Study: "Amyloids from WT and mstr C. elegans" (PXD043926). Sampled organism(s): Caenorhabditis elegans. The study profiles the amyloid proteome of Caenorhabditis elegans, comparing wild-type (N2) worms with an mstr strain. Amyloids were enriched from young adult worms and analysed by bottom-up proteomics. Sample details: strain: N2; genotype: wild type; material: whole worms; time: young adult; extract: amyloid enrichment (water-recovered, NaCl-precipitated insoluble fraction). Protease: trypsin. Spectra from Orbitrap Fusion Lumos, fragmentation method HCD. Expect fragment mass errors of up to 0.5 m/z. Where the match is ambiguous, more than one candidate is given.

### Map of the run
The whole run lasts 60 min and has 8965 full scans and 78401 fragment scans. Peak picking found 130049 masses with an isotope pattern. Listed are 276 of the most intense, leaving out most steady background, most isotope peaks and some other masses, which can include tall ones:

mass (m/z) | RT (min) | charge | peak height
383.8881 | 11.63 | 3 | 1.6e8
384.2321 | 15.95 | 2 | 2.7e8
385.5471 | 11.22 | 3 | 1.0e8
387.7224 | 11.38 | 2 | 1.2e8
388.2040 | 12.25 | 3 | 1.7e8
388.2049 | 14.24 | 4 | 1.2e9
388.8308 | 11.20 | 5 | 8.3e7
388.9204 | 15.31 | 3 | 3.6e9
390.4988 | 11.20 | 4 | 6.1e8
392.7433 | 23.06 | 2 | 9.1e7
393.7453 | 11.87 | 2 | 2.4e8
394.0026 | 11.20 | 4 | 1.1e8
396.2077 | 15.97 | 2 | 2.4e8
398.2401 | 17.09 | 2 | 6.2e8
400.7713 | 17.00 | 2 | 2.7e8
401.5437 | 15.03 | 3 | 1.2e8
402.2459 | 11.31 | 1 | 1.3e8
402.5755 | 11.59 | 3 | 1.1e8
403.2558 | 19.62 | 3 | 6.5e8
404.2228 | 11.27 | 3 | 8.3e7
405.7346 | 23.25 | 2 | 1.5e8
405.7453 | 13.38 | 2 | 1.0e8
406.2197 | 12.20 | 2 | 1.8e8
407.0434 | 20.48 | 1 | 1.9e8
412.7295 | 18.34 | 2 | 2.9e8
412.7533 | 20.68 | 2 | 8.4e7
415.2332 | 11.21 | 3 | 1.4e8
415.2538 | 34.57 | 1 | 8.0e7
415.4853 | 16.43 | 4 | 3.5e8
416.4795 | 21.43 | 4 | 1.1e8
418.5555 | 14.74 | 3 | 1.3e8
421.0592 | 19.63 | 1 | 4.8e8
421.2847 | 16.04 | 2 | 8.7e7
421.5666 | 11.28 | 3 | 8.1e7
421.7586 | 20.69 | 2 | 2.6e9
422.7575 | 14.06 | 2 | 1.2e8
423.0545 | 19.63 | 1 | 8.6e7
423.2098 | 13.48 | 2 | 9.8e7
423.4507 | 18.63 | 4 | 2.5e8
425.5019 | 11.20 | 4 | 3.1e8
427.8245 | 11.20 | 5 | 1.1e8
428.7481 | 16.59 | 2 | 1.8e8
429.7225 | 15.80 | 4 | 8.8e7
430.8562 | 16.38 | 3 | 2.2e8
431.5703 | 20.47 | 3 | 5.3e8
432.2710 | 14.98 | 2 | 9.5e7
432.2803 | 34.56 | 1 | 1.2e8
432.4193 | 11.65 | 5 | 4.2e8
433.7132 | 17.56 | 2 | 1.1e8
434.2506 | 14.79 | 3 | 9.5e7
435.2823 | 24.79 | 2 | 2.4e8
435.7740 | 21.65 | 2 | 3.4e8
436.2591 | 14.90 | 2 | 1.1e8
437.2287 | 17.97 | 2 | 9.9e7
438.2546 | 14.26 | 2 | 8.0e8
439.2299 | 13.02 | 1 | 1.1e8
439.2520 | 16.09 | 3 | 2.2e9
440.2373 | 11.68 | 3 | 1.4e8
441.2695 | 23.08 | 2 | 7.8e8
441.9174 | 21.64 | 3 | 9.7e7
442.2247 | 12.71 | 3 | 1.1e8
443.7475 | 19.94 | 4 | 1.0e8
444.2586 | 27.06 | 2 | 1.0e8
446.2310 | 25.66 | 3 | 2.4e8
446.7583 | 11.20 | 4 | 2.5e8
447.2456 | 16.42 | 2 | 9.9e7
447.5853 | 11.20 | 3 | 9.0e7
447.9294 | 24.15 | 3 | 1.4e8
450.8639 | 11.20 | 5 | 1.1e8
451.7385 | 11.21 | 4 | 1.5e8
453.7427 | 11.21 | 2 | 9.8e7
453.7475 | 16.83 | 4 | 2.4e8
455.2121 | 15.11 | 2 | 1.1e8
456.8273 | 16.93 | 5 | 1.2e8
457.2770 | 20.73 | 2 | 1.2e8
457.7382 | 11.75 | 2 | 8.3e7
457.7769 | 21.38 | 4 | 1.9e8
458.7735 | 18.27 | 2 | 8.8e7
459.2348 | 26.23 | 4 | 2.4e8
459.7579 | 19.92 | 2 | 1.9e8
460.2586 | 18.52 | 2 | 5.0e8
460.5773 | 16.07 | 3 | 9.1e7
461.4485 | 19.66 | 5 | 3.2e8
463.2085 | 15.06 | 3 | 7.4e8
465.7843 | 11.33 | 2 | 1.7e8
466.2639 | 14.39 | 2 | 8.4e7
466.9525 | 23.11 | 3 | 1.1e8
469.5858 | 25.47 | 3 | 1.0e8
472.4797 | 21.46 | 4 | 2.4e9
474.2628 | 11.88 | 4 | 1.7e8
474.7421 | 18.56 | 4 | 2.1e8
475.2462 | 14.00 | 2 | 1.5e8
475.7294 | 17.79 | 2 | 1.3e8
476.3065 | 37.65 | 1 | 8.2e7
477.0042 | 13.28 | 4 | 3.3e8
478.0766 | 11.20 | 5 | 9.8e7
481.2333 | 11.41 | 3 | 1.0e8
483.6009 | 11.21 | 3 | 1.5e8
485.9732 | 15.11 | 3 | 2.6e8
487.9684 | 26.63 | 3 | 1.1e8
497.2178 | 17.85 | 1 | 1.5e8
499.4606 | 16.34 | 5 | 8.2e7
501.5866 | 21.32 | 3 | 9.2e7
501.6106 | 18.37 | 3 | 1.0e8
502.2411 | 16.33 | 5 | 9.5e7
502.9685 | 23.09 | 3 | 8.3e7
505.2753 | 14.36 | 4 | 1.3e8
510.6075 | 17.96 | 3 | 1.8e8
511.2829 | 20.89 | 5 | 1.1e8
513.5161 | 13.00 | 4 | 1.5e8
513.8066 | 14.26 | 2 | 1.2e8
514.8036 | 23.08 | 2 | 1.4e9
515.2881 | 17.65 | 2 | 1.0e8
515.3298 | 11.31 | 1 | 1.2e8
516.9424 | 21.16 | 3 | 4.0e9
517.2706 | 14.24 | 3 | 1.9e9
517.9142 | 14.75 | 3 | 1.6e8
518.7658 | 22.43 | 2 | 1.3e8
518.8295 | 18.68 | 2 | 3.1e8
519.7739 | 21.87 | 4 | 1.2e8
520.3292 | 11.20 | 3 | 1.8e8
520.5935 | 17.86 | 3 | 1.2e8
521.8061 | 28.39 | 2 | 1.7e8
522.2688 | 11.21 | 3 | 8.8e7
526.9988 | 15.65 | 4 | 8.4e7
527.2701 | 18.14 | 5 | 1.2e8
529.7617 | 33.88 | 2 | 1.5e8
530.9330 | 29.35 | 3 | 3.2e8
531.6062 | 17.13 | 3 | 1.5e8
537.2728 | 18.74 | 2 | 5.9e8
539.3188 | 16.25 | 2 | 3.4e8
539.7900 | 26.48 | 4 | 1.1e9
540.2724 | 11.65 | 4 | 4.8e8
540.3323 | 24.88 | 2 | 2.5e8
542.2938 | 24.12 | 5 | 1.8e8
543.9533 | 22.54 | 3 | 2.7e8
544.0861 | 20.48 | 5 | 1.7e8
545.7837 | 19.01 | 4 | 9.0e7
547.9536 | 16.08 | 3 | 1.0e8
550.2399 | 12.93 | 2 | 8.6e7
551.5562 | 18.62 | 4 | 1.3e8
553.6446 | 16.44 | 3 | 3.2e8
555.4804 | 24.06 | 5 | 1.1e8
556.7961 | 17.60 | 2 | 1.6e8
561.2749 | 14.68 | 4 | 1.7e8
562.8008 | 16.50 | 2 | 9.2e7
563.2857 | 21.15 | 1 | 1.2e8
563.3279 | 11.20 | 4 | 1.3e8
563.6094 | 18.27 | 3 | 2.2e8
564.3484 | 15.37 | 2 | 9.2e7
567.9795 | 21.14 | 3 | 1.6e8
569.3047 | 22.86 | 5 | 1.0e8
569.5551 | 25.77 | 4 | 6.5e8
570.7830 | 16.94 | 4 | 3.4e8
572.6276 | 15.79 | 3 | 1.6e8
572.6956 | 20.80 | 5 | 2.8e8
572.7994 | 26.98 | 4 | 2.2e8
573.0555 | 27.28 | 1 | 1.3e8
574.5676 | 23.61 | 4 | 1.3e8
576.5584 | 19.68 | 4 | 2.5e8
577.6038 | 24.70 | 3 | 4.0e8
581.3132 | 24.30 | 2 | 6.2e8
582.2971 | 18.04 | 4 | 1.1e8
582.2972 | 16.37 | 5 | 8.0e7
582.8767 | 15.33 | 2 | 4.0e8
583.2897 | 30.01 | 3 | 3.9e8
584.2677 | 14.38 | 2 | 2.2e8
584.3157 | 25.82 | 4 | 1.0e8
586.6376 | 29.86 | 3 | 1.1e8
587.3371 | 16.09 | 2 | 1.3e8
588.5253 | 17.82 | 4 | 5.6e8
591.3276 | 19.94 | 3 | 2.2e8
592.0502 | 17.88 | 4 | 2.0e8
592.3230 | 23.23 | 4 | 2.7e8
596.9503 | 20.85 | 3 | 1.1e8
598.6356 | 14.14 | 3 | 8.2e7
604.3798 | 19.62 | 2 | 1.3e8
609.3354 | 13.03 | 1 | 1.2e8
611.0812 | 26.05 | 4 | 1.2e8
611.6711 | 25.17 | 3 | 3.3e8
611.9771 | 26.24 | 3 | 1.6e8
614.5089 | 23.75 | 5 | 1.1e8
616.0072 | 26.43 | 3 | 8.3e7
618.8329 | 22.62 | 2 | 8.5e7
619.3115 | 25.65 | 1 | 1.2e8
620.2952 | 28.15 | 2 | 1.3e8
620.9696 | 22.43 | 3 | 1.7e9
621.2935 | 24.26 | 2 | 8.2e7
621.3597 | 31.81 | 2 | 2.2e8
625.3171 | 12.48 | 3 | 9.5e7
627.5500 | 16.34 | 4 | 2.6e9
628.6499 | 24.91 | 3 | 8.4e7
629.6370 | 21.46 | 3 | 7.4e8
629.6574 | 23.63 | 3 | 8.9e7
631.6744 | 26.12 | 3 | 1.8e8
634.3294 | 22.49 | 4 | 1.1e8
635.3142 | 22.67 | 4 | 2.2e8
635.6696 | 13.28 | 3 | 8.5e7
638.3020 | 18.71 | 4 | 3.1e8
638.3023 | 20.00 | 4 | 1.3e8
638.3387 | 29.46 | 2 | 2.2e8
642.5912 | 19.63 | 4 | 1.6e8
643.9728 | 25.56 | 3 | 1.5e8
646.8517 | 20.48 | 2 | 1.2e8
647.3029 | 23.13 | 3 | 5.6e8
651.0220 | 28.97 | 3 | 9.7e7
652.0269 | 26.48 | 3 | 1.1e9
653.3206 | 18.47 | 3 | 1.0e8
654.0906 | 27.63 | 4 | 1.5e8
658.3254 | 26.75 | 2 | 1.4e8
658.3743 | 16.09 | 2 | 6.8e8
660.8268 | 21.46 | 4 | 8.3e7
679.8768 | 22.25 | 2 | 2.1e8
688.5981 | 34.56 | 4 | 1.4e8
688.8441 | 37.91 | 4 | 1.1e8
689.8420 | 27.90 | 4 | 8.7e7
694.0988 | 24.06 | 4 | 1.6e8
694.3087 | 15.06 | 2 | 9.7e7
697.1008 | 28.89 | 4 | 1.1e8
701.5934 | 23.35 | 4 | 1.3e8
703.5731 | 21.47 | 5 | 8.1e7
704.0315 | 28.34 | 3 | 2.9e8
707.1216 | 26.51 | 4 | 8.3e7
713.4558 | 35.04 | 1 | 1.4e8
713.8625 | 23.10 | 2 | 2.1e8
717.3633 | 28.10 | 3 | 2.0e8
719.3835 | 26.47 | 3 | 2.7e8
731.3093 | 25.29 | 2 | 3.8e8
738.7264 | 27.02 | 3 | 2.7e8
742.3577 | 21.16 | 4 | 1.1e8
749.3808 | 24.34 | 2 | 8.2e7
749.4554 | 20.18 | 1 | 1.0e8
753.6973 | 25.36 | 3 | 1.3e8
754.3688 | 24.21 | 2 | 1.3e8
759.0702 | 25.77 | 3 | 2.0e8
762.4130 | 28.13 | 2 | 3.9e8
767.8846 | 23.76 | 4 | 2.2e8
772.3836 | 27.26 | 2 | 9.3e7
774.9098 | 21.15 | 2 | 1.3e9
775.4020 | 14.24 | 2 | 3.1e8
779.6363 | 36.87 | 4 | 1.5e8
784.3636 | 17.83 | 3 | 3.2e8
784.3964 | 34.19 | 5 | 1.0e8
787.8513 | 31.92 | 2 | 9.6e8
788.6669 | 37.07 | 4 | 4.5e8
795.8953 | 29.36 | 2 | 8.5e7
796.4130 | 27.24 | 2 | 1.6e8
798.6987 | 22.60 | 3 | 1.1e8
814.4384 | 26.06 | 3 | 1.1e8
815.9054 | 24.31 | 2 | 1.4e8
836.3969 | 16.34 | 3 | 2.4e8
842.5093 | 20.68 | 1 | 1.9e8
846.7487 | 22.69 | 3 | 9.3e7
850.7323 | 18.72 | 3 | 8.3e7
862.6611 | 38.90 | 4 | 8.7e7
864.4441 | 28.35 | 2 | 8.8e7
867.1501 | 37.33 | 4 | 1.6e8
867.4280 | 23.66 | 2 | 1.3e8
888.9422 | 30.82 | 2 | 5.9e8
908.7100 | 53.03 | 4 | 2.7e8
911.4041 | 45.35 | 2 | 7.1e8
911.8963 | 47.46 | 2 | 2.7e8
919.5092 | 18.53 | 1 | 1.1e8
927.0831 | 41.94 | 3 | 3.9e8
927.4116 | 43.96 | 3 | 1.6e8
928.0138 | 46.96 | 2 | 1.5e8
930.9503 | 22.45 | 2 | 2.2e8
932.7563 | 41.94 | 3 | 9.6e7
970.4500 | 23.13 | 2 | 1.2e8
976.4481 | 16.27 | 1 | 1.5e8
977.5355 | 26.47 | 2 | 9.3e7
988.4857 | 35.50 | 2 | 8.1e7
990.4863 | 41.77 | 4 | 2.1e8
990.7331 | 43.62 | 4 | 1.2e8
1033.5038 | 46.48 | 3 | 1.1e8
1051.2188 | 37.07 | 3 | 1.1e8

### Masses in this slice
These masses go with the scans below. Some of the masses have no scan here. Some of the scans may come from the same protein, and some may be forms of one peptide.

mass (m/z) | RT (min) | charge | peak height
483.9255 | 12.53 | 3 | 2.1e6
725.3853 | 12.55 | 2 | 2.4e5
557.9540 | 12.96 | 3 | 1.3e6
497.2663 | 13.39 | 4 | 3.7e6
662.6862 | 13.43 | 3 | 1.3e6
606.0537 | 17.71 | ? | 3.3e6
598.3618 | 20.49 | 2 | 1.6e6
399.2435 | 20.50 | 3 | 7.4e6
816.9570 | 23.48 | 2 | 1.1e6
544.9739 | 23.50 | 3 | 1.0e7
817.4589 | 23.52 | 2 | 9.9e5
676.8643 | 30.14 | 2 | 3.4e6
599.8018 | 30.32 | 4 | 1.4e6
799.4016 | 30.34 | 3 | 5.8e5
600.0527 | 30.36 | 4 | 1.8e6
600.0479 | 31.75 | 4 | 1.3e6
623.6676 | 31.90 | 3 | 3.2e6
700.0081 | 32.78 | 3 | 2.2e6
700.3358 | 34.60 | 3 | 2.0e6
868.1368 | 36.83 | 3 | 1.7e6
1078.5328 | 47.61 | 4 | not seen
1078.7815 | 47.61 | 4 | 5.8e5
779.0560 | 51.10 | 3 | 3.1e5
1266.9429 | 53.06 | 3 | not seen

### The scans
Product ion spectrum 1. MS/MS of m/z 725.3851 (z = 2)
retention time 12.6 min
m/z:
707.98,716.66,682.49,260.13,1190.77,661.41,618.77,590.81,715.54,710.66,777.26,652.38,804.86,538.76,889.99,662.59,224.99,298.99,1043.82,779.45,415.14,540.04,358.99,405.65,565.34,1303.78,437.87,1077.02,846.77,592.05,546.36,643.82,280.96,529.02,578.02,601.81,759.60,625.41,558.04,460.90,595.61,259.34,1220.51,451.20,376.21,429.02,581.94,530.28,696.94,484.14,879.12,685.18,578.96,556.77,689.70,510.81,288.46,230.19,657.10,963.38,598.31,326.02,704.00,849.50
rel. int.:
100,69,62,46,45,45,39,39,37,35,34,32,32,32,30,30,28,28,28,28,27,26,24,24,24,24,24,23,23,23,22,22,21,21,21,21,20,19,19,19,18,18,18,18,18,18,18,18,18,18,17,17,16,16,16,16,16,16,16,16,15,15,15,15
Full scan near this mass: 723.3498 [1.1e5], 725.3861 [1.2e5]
Sequences that fit: {"KTEKNSEEMIIK": "very high"}
From: Vitellogenin-2 (vit-2, P05690) (or a close relative)
Marked peaks:
  716.66 prec-H2O++
  260.13 y2
  1190.77 b10
  661.41 y11++
  652.38 b11++ or y11-H2O++
  358.99 b3
  546.36 y9++
  1220.51 y10
  230.19 b2
  963.38 y8
  849.50 y7

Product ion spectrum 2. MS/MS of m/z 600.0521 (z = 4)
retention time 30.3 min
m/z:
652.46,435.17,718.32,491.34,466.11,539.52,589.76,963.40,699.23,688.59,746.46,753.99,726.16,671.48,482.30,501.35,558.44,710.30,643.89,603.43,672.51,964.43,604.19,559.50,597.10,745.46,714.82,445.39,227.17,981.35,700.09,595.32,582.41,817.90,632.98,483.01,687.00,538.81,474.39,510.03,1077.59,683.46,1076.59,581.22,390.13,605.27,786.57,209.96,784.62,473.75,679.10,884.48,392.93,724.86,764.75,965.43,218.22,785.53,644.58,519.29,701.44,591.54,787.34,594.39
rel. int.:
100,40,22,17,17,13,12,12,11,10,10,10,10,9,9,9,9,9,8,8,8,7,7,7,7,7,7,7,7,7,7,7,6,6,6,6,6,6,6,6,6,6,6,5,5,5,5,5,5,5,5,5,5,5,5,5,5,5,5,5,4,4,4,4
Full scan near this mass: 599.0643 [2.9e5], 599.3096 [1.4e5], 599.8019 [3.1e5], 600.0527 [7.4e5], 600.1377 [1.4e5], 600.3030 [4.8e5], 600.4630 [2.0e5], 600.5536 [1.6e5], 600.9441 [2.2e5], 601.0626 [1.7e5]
Sequences that fit: {"NMDRQFNGMPEYELLIKAAR picked at isotope +1": "very high"}
From: Vitellogenin-2 (vit-2, P05690)
Marked peaks:
  435.17 y11+++
  963.40 b8
  671.48 y6
  482.30 b8++
  558.44 y5
  603.43 y10++
  964.43 b8 iso1
  445.39 y4
  784.62 y7
  218.22 a2

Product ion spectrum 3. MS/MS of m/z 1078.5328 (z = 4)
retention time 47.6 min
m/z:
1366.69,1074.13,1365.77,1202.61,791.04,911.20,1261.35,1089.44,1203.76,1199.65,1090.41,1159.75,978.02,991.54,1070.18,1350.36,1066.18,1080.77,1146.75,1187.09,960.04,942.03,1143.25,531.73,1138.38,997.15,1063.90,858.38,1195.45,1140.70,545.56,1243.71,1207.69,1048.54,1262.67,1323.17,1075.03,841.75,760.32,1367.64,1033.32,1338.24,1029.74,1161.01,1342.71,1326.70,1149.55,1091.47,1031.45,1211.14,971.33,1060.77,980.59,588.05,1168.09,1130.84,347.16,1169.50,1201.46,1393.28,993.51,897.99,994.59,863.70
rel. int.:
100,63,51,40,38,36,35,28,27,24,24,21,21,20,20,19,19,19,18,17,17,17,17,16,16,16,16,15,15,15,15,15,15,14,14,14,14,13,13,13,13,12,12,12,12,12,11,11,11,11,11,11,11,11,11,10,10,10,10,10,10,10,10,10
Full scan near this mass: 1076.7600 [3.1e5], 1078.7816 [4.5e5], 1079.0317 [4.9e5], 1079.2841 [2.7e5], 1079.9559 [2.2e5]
Sequences that fit: {"NQIRTFDDVLYNTPLTTC[Carbamidomethyl]YSLIAKDC[Carbamidomethyl]SEEPTFAVLSK picked at isotope +1": "high"}
From: Vitellogenin-2 (vit-2, P05690) (or a close relative)
Marked peaks:
  1074.13 prec-H2O++++
  1365.77 b11 or y24++
  1202.61 b10
  791.04 b13++
  911.20 y24+++
  1089.44 b9
  1203.76 b10 iso1
  1090.41 b9 iso1
  1159.75 y20++
  991.54 y9
  997.15 b17++
  858.38 b7-NH3
  545.56 b9++
  1207.69 y11
  760.32 b6
  347.16 y3
  897.99 y16++

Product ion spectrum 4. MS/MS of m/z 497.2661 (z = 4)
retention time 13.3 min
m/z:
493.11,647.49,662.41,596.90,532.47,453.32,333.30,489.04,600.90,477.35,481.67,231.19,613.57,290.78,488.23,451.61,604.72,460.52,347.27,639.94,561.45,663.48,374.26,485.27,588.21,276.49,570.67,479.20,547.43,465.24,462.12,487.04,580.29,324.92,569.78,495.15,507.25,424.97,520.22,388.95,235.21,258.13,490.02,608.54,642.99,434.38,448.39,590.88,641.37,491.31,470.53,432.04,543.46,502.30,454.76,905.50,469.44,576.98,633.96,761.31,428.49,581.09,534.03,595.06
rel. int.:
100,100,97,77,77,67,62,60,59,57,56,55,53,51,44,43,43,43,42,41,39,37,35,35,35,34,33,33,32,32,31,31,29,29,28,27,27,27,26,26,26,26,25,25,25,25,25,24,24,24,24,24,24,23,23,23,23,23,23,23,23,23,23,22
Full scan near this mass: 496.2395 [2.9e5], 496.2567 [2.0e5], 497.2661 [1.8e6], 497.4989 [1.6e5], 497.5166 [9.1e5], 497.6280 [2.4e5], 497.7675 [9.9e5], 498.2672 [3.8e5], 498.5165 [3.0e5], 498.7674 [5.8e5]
Sequences that fit: {"SVKHQLTEASGSVC[Carbamidomethyl]KVQK": "very high"}
From: Vitellogenin-2 (vit-2, P05690)
Marked peaks:
  493.11 prec-H2O++++
  647.49 y12++
  662.41 y5
  596.90 y11++
  532.47 y10++
  600.90 y16+++
  613.57 b12++
  290.78 b5++
  347.27 b6++
  663.48 y5 iso1
  374.26 y3
  580.29 b5
  569.78 b11++
  424.97 y7++
  258.13 y2-NH3
  432.04 y12+++
  502.30 y4
  905.50 y8
  633.96 y17+++
  761.31 y6

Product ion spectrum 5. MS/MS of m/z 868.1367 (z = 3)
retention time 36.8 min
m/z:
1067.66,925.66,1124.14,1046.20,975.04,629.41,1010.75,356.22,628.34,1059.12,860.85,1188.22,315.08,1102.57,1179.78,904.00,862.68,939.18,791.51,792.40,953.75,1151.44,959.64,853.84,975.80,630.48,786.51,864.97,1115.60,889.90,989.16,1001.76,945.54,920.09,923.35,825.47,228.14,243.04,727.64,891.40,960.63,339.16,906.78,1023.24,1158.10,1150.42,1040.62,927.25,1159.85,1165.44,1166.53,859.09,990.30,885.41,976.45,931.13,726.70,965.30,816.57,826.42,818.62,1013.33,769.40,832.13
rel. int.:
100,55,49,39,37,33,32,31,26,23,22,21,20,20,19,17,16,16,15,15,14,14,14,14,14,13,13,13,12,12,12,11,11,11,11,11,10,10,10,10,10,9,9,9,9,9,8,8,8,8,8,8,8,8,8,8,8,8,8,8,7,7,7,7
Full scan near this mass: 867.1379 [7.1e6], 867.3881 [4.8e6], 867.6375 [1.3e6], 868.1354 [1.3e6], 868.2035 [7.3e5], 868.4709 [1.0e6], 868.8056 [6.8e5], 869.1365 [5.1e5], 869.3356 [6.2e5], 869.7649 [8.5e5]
Sequences that fit: no confident match

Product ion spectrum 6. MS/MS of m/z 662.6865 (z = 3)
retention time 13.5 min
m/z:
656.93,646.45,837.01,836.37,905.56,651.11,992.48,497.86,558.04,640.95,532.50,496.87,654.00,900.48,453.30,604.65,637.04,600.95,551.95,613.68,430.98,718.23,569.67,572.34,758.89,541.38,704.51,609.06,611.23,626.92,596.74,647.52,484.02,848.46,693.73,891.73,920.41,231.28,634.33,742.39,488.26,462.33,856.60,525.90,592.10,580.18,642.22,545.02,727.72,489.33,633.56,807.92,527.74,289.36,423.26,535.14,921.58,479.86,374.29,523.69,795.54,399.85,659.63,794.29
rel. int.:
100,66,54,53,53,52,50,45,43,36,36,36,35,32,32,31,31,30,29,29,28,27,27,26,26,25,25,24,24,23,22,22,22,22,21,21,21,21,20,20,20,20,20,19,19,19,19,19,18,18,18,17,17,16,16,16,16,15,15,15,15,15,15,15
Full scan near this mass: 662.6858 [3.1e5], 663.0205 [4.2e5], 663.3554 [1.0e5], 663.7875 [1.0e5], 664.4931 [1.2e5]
Same neutral mass as scan 4, in a different charge state and at about the same time. The peaks in common include that scan's b5, b11++, y3, y8, y10++, y11++ and y16+++.
Sequences that fit: {"SVKHQLTEASGSVC[Carbamidomethyl]KVQK": "very high"}
From: Vitellogenin-2 (vit-2, P05690)
Marked peaks:
  656.93 prec-H2O+++
  836.37 y15++
  905.56 y8
  992.48 y9
  497.86 b9++
  558.04 y15+++
  532.50 y10++
  496.87 y9++
  654.00 b13-H2O++
  900.48 y16++
  600.95 y16+++
  569.67 b11++
  541.38 b10++
  596.74 y11++
  848.46 y7
  920.41 b17++
  462.33 b8++
  856.60 b16++
  580.18 b5
  374.29 y3
  794.29 b7

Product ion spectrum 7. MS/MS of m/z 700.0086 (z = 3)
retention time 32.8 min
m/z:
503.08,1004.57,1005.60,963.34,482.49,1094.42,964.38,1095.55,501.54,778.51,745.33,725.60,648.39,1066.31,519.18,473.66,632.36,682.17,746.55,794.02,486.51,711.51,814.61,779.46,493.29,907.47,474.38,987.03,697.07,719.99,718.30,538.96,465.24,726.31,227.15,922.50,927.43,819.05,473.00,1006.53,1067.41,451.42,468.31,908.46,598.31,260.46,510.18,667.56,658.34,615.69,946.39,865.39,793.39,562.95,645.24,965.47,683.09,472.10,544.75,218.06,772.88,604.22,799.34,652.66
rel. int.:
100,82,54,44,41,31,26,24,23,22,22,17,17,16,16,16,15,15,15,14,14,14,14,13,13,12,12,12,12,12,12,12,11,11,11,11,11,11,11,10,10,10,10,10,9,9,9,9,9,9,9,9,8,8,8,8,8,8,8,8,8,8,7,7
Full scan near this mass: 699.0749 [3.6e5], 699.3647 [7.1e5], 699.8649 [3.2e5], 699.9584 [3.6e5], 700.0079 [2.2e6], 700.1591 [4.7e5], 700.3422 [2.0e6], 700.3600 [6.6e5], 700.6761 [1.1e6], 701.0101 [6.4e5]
Sequences that fit: {"NMDRQFNGMPEYELLIK": "very high"}
From: Vitellogenin-2 (vit-2, P05690)
Marked peaks:
  503.08 y8++
  1004.57 y8
  1005.60 y8 iso1
  963.34 b8
  482.49 b8++
  1094.42 b9
  964.38 b8 iso1
  1095.55 b9 iso1
  778.51 y6
  486.51 y4
  779.46 y6 iso1
  907.47 y7
  927.43 y15++
  468.31 y4-H2O
  645.24 b5
  218.06 a2

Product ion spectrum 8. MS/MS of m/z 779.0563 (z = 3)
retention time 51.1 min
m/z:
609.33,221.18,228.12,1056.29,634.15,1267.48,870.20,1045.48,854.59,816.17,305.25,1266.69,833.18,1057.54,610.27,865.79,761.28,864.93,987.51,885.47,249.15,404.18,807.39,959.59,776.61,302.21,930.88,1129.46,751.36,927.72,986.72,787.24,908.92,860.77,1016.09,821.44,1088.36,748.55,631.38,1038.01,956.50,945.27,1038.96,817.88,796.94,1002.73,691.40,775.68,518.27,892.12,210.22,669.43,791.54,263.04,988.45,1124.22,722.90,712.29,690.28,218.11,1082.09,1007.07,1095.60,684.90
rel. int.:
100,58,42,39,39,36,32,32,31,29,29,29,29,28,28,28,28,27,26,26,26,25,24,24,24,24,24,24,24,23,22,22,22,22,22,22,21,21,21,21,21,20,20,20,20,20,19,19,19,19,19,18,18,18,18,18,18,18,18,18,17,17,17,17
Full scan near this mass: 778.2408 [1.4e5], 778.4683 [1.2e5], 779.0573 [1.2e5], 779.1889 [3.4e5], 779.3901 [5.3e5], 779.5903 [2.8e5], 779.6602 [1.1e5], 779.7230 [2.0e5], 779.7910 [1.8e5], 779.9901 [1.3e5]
Sequences that fit: unknown

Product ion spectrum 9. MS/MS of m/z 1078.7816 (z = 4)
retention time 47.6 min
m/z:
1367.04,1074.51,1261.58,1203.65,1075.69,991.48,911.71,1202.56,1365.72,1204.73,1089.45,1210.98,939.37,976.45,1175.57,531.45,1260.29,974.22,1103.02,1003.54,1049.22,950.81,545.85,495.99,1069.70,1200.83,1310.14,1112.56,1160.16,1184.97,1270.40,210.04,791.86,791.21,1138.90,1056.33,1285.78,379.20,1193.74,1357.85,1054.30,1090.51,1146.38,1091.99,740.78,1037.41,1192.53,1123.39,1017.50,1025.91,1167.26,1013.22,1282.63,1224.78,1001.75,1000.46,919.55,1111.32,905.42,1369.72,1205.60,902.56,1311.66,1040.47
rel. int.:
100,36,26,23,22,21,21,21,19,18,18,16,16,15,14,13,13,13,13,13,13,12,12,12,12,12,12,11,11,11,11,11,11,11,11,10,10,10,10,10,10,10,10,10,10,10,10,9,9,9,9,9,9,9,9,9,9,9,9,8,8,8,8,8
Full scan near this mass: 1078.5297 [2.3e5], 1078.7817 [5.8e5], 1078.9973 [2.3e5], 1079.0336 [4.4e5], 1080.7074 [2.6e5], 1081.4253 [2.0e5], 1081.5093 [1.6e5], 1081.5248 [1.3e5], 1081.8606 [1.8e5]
Sequences that fit: none found

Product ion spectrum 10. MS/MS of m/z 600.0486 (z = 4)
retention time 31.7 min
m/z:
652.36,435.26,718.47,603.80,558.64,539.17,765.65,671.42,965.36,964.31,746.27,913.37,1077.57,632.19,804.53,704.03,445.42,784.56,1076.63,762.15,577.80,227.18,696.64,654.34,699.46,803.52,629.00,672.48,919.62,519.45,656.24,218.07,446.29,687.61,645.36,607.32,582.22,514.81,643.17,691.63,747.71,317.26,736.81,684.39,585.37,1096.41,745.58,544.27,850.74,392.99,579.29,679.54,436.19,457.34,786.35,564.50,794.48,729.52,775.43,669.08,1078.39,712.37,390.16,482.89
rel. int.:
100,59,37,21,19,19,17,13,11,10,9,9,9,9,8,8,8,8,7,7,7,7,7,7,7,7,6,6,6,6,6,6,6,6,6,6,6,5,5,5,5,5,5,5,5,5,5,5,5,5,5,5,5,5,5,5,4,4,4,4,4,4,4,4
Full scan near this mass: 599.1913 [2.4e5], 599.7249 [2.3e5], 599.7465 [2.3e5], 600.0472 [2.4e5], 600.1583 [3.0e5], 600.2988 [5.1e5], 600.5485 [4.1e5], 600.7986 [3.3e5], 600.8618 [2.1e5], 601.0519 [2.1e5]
Sequences that fit: {"NMDRQFN[Deamidated]GMPEYELLIKAAR": "moderate"}
From: Vitellogenin-2 (vit-2, P05690), if the peptide is right
Marked peaks:
  652.36 y11++ or b11-H2O++
  435.26 y11+++
  718.47 y18+++ or b18+++
  603.80 y10++
  558.64 y5
  539.17 y9++ or b9-H2O++
  671.42 y6
  964.31 b8
  746.27 y13++
  913.37 y8
  1077.57 b9-H2O
  445.42 y4
  784.56 y7
  803.52 y14++
  672.48 y6 iso1
  218.07 a2
  645.36 b5
  317.26 y3

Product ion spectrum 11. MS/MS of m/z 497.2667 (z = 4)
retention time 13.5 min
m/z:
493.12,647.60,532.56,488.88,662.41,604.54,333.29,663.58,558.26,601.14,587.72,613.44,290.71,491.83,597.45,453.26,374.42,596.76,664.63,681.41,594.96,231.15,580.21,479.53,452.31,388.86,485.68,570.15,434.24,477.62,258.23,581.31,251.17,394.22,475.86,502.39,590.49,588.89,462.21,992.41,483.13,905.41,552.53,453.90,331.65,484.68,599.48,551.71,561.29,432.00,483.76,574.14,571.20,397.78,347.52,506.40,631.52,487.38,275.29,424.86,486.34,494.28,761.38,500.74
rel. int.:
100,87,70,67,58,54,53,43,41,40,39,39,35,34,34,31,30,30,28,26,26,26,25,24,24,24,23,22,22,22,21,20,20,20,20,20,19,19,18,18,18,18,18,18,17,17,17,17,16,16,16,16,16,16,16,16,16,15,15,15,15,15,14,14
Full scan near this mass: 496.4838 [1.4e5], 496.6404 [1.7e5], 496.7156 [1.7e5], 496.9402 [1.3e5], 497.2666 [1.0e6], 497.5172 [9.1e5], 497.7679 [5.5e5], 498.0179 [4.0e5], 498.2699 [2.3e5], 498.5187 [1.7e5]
The same neutral mass as scan 6, at another charge and at about the same time. Recurring here: scan 6's b11++, y3, y8, y9, y10++, y11++, y15+++ and y16+++.
Sequences that fit: {"SVKHQLTEASGSVC[Carbamidomethyl]KVQK": "very high"}
From: Vitellogenin-2 (vit-2, P05690)
Marked peaks:
  493.12 prec-H2O++++
  647.60 y12++
  532.56 y10++
  662.41 y5
  604.54 b12-H2O++
  558.26 y15+++
  601.14 y16+++
  613.44 b12++
  290.71 b5++
  374.42 y3
  596.76 y11++
  580.21 b5
  452.31 b4
  570.15 b11++
  434.24 b4-H2O
  258.23 y2-NH3
  502.39 y4
  992.41 y9
  905.41 y8
  397.78 b7++
  347.52 b6++
  275.29 y2
  761.38 y6

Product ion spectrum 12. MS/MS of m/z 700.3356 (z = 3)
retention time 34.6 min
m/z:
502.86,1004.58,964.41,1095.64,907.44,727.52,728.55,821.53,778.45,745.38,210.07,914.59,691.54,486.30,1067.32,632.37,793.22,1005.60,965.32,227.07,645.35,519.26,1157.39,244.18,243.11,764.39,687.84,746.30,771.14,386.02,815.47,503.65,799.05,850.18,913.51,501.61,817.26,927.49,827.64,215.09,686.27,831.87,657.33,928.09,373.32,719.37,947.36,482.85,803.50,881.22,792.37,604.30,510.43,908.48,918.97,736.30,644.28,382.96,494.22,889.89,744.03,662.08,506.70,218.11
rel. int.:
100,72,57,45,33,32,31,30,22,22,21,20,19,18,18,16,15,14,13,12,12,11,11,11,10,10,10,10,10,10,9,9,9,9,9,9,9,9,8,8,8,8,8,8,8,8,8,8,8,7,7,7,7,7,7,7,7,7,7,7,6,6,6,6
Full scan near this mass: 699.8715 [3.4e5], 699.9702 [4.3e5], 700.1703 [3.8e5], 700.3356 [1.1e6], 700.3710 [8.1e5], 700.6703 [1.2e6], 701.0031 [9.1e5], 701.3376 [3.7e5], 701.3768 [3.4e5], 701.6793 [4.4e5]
Relative to scan 7, this peptide measures about 0.98 Da heavier. Recurring here: that scan's b5, b8++, y4, y6, y8, y8++ and y15++.
Sequences that fit: {"NMDRQFN[Deamidated]GMPEYELLIK": "high"}
From: Vitellogenin-2 (vit-2, P05690)
Marked peaks:
  502.86 y8++
  1004.58 y8
  964.41 b8
  1095.64 b9
  907.44 y7 or b7
  727.52 y12++
  778.45 y6
  486.30 y4
  1005.60 y8 iso1
  965.32 b8 iso1
  645.35 b5
  243.11 y2-NH3
  764.39 a6
  927.49 y15++
  373.32 y3
  947.36 b8-NH3
  482.85 b8++
  792.37 b6
  218.11 a2

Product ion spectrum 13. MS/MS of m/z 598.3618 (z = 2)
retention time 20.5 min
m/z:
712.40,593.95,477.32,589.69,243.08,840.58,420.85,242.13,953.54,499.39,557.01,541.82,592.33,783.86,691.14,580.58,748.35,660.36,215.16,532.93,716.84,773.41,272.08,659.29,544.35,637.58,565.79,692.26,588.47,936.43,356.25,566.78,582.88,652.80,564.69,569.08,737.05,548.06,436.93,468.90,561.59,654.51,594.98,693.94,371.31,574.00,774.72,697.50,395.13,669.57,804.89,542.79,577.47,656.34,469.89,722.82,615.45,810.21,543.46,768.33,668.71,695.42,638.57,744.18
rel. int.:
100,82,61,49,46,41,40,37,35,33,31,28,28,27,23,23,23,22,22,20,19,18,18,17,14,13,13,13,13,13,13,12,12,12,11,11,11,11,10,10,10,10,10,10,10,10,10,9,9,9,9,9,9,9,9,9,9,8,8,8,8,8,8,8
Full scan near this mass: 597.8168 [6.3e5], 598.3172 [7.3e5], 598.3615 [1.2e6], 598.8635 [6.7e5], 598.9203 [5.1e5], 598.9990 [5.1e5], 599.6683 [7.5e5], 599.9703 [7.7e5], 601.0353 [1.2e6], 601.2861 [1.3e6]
Sequences that fit: {"IELKNVQVPR": "very high"}
From: Vitellogenin-2 (vit-2, P05690)
Marked peaks:
  712.40 y6
  477.32 y8++
  589.69 prec-H2O++
  243.08 b2
  840.58 y7
  420.85 y7++
  953.54 y8
  499.39 y4
  541.82 y9++
  215.16 a2
  272.08 y2
  356.25 b3
  371.31 y3
  697.50 b6
  695.42 y6-NH3

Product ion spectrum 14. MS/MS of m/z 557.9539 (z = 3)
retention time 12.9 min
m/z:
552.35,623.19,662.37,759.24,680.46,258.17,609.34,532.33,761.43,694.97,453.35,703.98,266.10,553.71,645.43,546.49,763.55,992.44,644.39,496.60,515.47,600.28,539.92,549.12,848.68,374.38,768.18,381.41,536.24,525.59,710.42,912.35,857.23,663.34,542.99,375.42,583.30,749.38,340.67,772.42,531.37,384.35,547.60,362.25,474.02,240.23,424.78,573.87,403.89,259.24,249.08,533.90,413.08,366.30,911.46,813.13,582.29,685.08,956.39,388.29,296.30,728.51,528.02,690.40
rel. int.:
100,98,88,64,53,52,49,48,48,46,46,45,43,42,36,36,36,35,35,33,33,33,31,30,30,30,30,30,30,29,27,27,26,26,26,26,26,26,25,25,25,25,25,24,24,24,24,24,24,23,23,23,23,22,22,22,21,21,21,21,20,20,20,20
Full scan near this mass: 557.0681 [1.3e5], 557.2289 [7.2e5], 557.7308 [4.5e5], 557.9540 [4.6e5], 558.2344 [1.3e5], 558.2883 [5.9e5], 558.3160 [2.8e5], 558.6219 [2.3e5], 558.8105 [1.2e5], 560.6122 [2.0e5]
Relative to scan 4, this peptide measures about 314.20 Da lighter. Shared peaks include that scan's y3, y5, y6, y7++ and y10++. Shifted by that mass: scan 4's b5 to 266.10 (b2 here).
Sequences that fit: {"HQLTEASGSVC[Carbamidomethyl]KVQK": "very high"}
From: Vitellogenin-2 (vit-2, P05690)
Marked peaks:
  552.35 prec-H2O+++
  662.37 y5
  680.46 b6
  609.34 b5
  532.33 y10++
  761.43 y6
  453.35 y8++
  703.98 y13++
  266.10 b2
  763.55 b14++
  992.44 y9
  644.39 y5-H2O
  374.38 y3
  768.18 y14++
  381.41 y6++
  749.38 b7-H2O
  340.67 b6++
  384.35 b7++
  424.78 y7++
  403.89 b8-H2O++
  249.08 b2-NH3
  911.46 b9
  690.40 b13-H2O++

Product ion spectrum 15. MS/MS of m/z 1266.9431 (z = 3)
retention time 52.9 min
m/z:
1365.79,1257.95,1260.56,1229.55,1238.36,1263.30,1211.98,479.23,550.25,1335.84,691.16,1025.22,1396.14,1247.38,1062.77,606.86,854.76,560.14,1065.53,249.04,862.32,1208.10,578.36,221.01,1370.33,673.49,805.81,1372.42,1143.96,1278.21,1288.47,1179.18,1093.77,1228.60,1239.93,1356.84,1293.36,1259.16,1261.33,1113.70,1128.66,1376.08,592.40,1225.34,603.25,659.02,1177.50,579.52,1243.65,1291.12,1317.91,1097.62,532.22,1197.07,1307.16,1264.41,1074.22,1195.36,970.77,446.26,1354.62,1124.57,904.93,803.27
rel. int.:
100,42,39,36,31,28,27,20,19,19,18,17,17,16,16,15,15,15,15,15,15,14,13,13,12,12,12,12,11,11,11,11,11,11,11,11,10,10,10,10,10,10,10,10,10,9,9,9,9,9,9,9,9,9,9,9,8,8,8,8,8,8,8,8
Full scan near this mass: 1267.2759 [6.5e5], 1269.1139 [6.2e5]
Sequences that fit: {"TFDDVLYNTPLTTC[Carbamidomethyl]YSLIAKDC[Carbamidomethyl]SEEPTFAVLSK": "high"}
From: Vitellogenin-2 (vit-2, P05690) (or a close relative)
Marked peaks:
  1365.79 y24++
  1260.56 y22++
  479.23 b4
  550.25 a5
  249.04 b2
  578.36 b5
  446.26 y4
  904.93 y24-H2O+++

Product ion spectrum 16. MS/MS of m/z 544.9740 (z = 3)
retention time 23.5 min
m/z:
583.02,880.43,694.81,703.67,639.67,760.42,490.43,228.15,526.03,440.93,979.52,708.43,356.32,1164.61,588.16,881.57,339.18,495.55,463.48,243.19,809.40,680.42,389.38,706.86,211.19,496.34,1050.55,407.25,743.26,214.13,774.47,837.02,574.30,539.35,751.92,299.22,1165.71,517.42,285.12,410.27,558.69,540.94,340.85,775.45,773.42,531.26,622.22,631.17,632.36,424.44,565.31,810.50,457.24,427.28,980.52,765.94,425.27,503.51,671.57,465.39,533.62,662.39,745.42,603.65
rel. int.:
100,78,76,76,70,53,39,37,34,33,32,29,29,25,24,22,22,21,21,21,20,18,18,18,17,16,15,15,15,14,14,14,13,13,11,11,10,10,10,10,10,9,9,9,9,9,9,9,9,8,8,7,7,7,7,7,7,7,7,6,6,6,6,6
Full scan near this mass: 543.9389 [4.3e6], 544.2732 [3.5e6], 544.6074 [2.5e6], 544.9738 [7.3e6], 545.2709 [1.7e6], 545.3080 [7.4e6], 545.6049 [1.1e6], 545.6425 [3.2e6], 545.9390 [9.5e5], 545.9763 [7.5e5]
Sequences that fit: {"LNQINAVAEYKLTR": "very high"}
From: Vitellogenin-2 (vit-2, P05690) (or a close relative)
Marked peaks:
  583.02 y10++
  880.43 y7
  703.67 y12++
  639.67 y11++
  760.42 y13++
  490.43 y8++
  228.15 b2
  526.03 y9++
  440.93 y7++
  979.52 y8
  1164.61 y10
  881.57 y7 iso1
  339.18 b3-NH3
  809.40 y6
  680.42 y5
  1050.55 y9
  1165.71 y10 iso1
  517.42 y4 or y9-NH3++
  558.69 b10++
  340.85 y5++
  565.31 b5-H2O
  810.50 y6 iso1
  980.52 y8 iso1
  662.39 y5-H2O

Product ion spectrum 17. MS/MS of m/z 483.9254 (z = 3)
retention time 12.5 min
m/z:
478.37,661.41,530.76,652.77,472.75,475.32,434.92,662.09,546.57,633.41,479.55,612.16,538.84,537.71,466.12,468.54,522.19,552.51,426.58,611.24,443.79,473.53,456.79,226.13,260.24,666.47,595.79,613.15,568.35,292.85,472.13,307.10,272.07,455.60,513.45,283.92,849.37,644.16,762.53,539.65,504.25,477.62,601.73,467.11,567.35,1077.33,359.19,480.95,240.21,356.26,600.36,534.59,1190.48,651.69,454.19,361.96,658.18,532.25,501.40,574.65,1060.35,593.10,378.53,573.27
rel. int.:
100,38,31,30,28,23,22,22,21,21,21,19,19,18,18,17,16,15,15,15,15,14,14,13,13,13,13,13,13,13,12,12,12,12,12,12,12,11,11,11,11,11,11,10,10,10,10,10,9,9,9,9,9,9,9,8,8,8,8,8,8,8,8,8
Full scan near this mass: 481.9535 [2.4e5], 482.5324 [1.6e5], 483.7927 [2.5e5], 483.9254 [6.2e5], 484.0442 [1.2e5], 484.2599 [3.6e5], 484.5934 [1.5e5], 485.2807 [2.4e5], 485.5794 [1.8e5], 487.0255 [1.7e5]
The same neutral mass as scan 1, in a different charge state and at about the same time. Recurring here: scan 1's b3, b10, y2, y7, y9++ and y11++.
Sequences that fit: {"KTEKNSEEMIIK": "very high"}
From: Vitellogenin-2 (vit-2, P05690) (or a close relative)
Marked peaks:
  478.37 prec-H2O+++
  661.41 y11++
  652.77 b11++
  546.57 y9++
  633.41 y5
  260.24 y2
  595.79 b10++
  849.37 y7
  762.53 y6
  504.25 y4
  1077.33 b9
  359.19 b3
  356.26 y3-NH3
  1190.48 b10
  573.27 a5

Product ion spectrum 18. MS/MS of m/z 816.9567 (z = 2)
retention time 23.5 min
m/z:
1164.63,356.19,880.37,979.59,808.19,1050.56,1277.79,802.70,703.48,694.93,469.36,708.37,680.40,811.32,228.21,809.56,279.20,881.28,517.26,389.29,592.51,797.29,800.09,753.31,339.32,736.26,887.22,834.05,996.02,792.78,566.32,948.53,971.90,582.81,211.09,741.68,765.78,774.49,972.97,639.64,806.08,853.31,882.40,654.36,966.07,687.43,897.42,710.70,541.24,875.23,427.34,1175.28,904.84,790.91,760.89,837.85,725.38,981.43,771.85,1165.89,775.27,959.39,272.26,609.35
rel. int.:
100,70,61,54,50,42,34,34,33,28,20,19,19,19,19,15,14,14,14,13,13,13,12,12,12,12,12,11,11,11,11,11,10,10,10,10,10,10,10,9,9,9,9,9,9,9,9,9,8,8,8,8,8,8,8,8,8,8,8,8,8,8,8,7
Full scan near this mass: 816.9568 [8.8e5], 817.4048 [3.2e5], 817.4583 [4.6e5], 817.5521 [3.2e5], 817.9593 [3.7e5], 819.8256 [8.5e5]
Same neutral mass as scan 16, at another charge and at about the same time. The peaks in common include scan 16's y6, y7, y8, y9, y10, y10++, y11++ and y12++.
Sequences that fit: {"LNQINAVAEYKLTR": "very high"}
From: Vitellogenin-2 (vit-2, P05690) (or a close relative)
Marked peaks:
  1164.63 y10
  356.19 b3
  880.37 y7
  979.59 y8
  808.19 prec-H2O++
  1050.56 y9
  1277.79 y11
  703.48 y12++
  469.36 b4
  680.40 y5
  228.21 b2
  809.56 y6
  881.28 y7 iso1
  517.26 y4
  389.29 y3
  753.31 b7
  339.32 b3-NH3
  566.32 b5-NH3
  582.81 y10++
  211.09 b2-NH3
  639.64 y11++
  654.36 b6
  725.38 a7

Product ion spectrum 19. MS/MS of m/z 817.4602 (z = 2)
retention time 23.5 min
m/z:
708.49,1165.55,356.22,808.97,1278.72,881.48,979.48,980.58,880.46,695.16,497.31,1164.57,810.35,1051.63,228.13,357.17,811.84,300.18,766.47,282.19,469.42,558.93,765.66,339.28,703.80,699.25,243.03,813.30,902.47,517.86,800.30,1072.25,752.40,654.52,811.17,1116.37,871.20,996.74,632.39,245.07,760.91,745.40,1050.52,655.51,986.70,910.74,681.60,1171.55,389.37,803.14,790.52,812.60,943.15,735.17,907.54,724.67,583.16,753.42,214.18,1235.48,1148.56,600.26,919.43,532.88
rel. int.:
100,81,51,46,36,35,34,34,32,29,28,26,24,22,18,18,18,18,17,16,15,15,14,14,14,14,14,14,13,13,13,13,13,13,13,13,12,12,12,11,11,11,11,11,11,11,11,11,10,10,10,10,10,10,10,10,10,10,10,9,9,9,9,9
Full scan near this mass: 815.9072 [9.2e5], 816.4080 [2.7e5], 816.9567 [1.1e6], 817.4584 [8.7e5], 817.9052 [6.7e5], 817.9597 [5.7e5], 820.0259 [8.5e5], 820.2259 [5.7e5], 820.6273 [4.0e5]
Sequences that fit: {"LNQINAVAEYKLTR picked at isotope +1": "very high"}
From: Vitellogenin-2 (vit-2, P05690) (or a close relative)
Marked peaks:
  356.22 b3
  979.48 y8
  880.46 y7
  1164.57 y10
  228.13 b2
  1050.52 y9
  389.37 y3
  583.16 b5 or y10++

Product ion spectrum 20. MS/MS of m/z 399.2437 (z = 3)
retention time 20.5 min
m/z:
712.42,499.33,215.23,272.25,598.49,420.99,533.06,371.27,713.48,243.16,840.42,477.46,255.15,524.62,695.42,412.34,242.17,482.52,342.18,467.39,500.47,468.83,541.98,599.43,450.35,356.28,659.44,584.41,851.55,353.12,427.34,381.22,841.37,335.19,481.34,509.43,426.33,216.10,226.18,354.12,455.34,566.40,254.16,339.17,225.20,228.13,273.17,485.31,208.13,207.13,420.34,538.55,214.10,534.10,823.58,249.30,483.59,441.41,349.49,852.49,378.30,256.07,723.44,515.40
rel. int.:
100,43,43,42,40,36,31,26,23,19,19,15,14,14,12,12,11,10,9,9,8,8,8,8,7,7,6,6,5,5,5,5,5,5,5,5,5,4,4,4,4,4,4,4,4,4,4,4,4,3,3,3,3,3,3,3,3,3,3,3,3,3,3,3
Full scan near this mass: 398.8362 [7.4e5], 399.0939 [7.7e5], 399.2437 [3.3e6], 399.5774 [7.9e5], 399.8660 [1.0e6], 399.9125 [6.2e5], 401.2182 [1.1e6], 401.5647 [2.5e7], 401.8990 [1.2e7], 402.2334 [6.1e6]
The same neutral mass as scan 13, at another charge and at about the same time. Recurring here: scan 13's y2, y3, y4, y6, y7, y7++, y8++ and y9++.
Sequences that fit: {"IELKNVQVPR": "very high"}
From: Vitellogenin-2 (vit-2, P05690)
Marked peaks:
  712.42 y6
  499.33 y4
  215.23 a2
  272.25 y2
  598.49 y5
  420.99 y7++
  533.06 y9-H2O++
  371.27 y3
  713.48 y6 iso1
  243.16 b2
  840.42 y7
  477.46 y8++
  255.15 y2-NH3
  695.42 y6-NH3
  467.39 b4-NH3
  500.47 y4 iso1
  541.98 y9++
  599.43 y5 iso1
  356.28 b3
  841.37 y7 iso1
  481.34 y4-H2O
  254.16 y2-H2O

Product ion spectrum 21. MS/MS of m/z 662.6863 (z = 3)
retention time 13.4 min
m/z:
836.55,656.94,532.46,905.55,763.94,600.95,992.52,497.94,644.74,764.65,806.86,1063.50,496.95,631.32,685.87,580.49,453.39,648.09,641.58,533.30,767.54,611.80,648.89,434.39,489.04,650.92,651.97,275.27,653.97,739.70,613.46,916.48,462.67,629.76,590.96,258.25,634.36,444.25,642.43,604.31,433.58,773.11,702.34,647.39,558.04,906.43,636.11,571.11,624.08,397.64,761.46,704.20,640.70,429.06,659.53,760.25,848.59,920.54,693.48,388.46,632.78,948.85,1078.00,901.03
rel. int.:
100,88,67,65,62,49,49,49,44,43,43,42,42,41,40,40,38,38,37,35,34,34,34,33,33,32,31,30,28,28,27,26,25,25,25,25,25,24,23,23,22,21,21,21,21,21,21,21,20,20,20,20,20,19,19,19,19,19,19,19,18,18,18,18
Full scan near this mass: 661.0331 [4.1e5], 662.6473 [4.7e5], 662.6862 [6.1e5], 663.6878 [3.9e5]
The same precursor as scan 6 and at about the same time. Recurring here: that scan's b17++, y7, y8, y9, y9++, y10++, y15++ and y16+++.
Sequences that fit: {"SVKHQLTEASGSVC[Carbamidomethyl]KVQK": "very high"}
From: Vitellogenin-2 (vit-2, P05690)
Marked peaks:
  836.55 y15++
  656.94 prec-H2O+++
  532.46 y10++
  905.55 y8
  600.95 y16+++
  992.52 y9
  497.94 b9++
  806.86 b15++
  1063.50 y10
  496.95 y9++
  580.49 b5
  275.27 y2
  653.97 b13-H2O++
  613.46 b12++
  258.25 y2-NH3
  604.31 b12-H2O++
  647.39 y12++
  906.43 y8 iso1
  761.46 y6
  704.20 y13++
  848.59 y7
  920.54 b17++
  693.48 b6

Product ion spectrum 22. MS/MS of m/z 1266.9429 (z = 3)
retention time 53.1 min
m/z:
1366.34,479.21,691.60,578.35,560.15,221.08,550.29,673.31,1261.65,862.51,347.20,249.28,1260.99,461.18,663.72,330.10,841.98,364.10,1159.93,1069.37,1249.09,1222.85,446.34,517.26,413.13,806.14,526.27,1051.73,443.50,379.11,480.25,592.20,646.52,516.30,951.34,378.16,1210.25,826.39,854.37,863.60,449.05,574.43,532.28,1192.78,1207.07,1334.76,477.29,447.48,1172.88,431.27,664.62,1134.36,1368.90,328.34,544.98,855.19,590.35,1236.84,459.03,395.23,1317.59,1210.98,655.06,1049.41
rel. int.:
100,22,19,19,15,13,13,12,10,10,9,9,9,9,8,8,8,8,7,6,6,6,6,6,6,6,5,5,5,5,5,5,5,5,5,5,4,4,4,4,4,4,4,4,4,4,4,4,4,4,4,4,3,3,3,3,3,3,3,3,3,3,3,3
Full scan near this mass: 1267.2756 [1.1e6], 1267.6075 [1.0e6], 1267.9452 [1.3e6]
Same precursor as scan 15 and at about the same time. Shared peaks include that scan's b2, b4, b5 and y4.
Sequences that fit: {"TFDDVLYNTPLTTC[Carbamidomethyl]YSLIAKDC[Carbamidomethyl]SEEPTFAVLSK": "very high"}
From: Vitellogenin-2 (vit-2, P05690) (or a close relative)
Marked peaks:
  479.21 b4
  691.60 b6
  578.35 b5
  560.15 b5-H2O
  221.08 a2
  550.29 a5
  673.31 b6-H2O
  1261.65 b11-H2O
  862.51 y8
  347.20 y3
  249.28 b2
  461.18 b4-H2O
  364.10 b3
  1069.37 b9
  446.34 y4
  517.26 y5
  480.25 b4 iso1
  1210.25 y21++
  854.37 b7
  863.60 y8 iso1

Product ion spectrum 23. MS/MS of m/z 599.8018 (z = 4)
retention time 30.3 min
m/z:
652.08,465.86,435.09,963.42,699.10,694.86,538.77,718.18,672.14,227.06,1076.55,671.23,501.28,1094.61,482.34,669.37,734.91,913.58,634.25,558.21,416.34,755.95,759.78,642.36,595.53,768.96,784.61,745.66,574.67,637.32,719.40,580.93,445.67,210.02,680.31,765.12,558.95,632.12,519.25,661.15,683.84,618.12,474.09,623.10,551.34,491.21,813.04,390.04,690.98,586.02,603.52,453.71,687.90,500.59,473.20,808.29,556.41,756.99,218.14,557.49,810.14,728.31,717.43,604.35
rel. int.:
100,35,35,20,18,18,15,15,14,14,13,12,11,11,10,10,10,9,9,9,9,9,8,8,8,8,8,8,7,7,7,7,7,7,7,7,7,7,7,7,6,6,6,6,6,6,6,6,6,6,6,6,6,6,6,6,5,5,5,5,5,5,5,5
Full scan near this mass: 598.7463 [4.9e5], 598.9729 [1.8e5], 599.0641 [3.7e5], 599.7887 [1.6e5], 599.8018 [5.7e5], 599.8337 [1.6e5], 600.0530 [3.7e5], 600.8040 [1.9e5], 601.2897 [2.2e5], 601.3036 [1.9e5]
Compared with scan 7, the neutral mass is about 298.17 Da heavier. Shared peaks include scan 7's b8, b8++ and b9. Moved by the same mass, divided by the ion's charge: that scan's y4 to 784.61 (y7 here), y8++ to 652.08 (y11++ here).
Sequences that fit: {"NMDRQFNGMPEYELLIKAAR": "very high"}
From: Vitellogenin-2 (vit-2, P05690)
Marked peaks:
  652.08 y11++
  435.09 y11+++
  963.42 b8
  538.77 y9++ or b9-H2O++
  671.23 y6
  1094.61 b9
  482.34 b8++
  913.58 y8
  558.21 y5
  784.61 y7
  603.52 y10++
  218.14 a2
  717.43 y12++

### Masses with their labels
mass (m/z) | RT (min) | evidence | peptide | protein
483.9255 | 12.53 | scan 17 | KTEKNSEEMIIK | vit-2 (or a close relative)
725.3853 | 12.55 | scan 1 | KTEKNSEEMIIK | vit-2 (or a close relative)
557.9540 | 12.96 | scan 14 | HQLTEASGSVC[Carbamidomethyl]KVQK | vit-2
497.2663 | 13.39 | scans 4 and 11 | SVKHQLTEASGSVC[Carbamidomethyl]KVQK | vit-2
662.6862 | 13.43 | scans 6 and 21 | SVKHQLTEASGSVC[Carbamidomethyl]KVQK | vit-2
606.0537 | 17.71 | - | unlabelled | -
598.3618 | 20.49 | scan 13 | IELKNVQVPR | vit-2
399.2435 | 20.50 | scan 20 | IELKNVQVPR | vit-2
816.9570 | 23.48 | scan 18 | LNQINAVAEYKLTR | vit-2 (or a close relative)
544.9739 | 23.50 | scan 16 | LNQINAVAEYKLTR | vit-2 (or a close relative)
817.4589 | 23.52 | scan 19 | LNQINAVAEYKLTR picked at isotope +1 | vit-2 (or a close relative)
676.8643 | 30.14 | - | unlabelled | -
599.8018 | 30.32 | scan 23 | NMDRQFNGMPEYELLIKAAR | vit-2
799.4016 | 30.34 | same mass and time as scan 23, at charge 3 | NMDRQFNGMPEYELLIKAAR | vit-2
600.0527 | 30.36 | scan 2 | NMDRQFNGMPEYELLIKAAR picked at isotope +1 | vit-2
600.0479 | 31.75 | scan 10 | NMDRQFN[Deamidated]GMPEYELLIKAAR (uncertain) | vit-2, if the peptide is right
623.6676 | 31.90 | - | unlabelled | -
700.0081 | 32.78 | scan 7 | NMDRQFNGMPEYELLIK | vit-2
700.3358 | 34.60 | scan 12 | NMDRQFN[Deamidated]GMPEYELLIK | vit-2
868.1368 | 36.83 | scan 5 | unlabelled | -
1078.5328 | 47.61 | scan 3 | NQIRTFDDVLYNTPLTTC[Carbamidomethyl]YSLIAKDC[Carbamidomethyl]SEEPTFAVLSK picked at isotope +1 | vit-2 (or a close relative)
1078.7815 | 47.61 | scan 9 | unlabelled | -
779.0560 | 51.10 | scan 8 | unlabelled | -
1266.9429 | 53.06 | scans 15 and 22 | TFDDVLYNTPLTTC[Carbamidomethyl]YSLIAKDC[Carbamidomethyl]SEEPTFAVLSK | vit-2 (or a close relative)

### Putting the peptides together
- Scans 1, 2, 3, 4, 6, 7, 11, 12, 13, 14, 15, 16, 17, 18, 19, 20, 21, 22 and 23: 9 peptides of Vitellogenin-2 (vit-2, P05690). These scans cover residues 1187-1220, 1278-1287 and 1297-1363 of its 1613 residues. 4 of the peptides could also come from a close relative. Scan 10 may belong here too.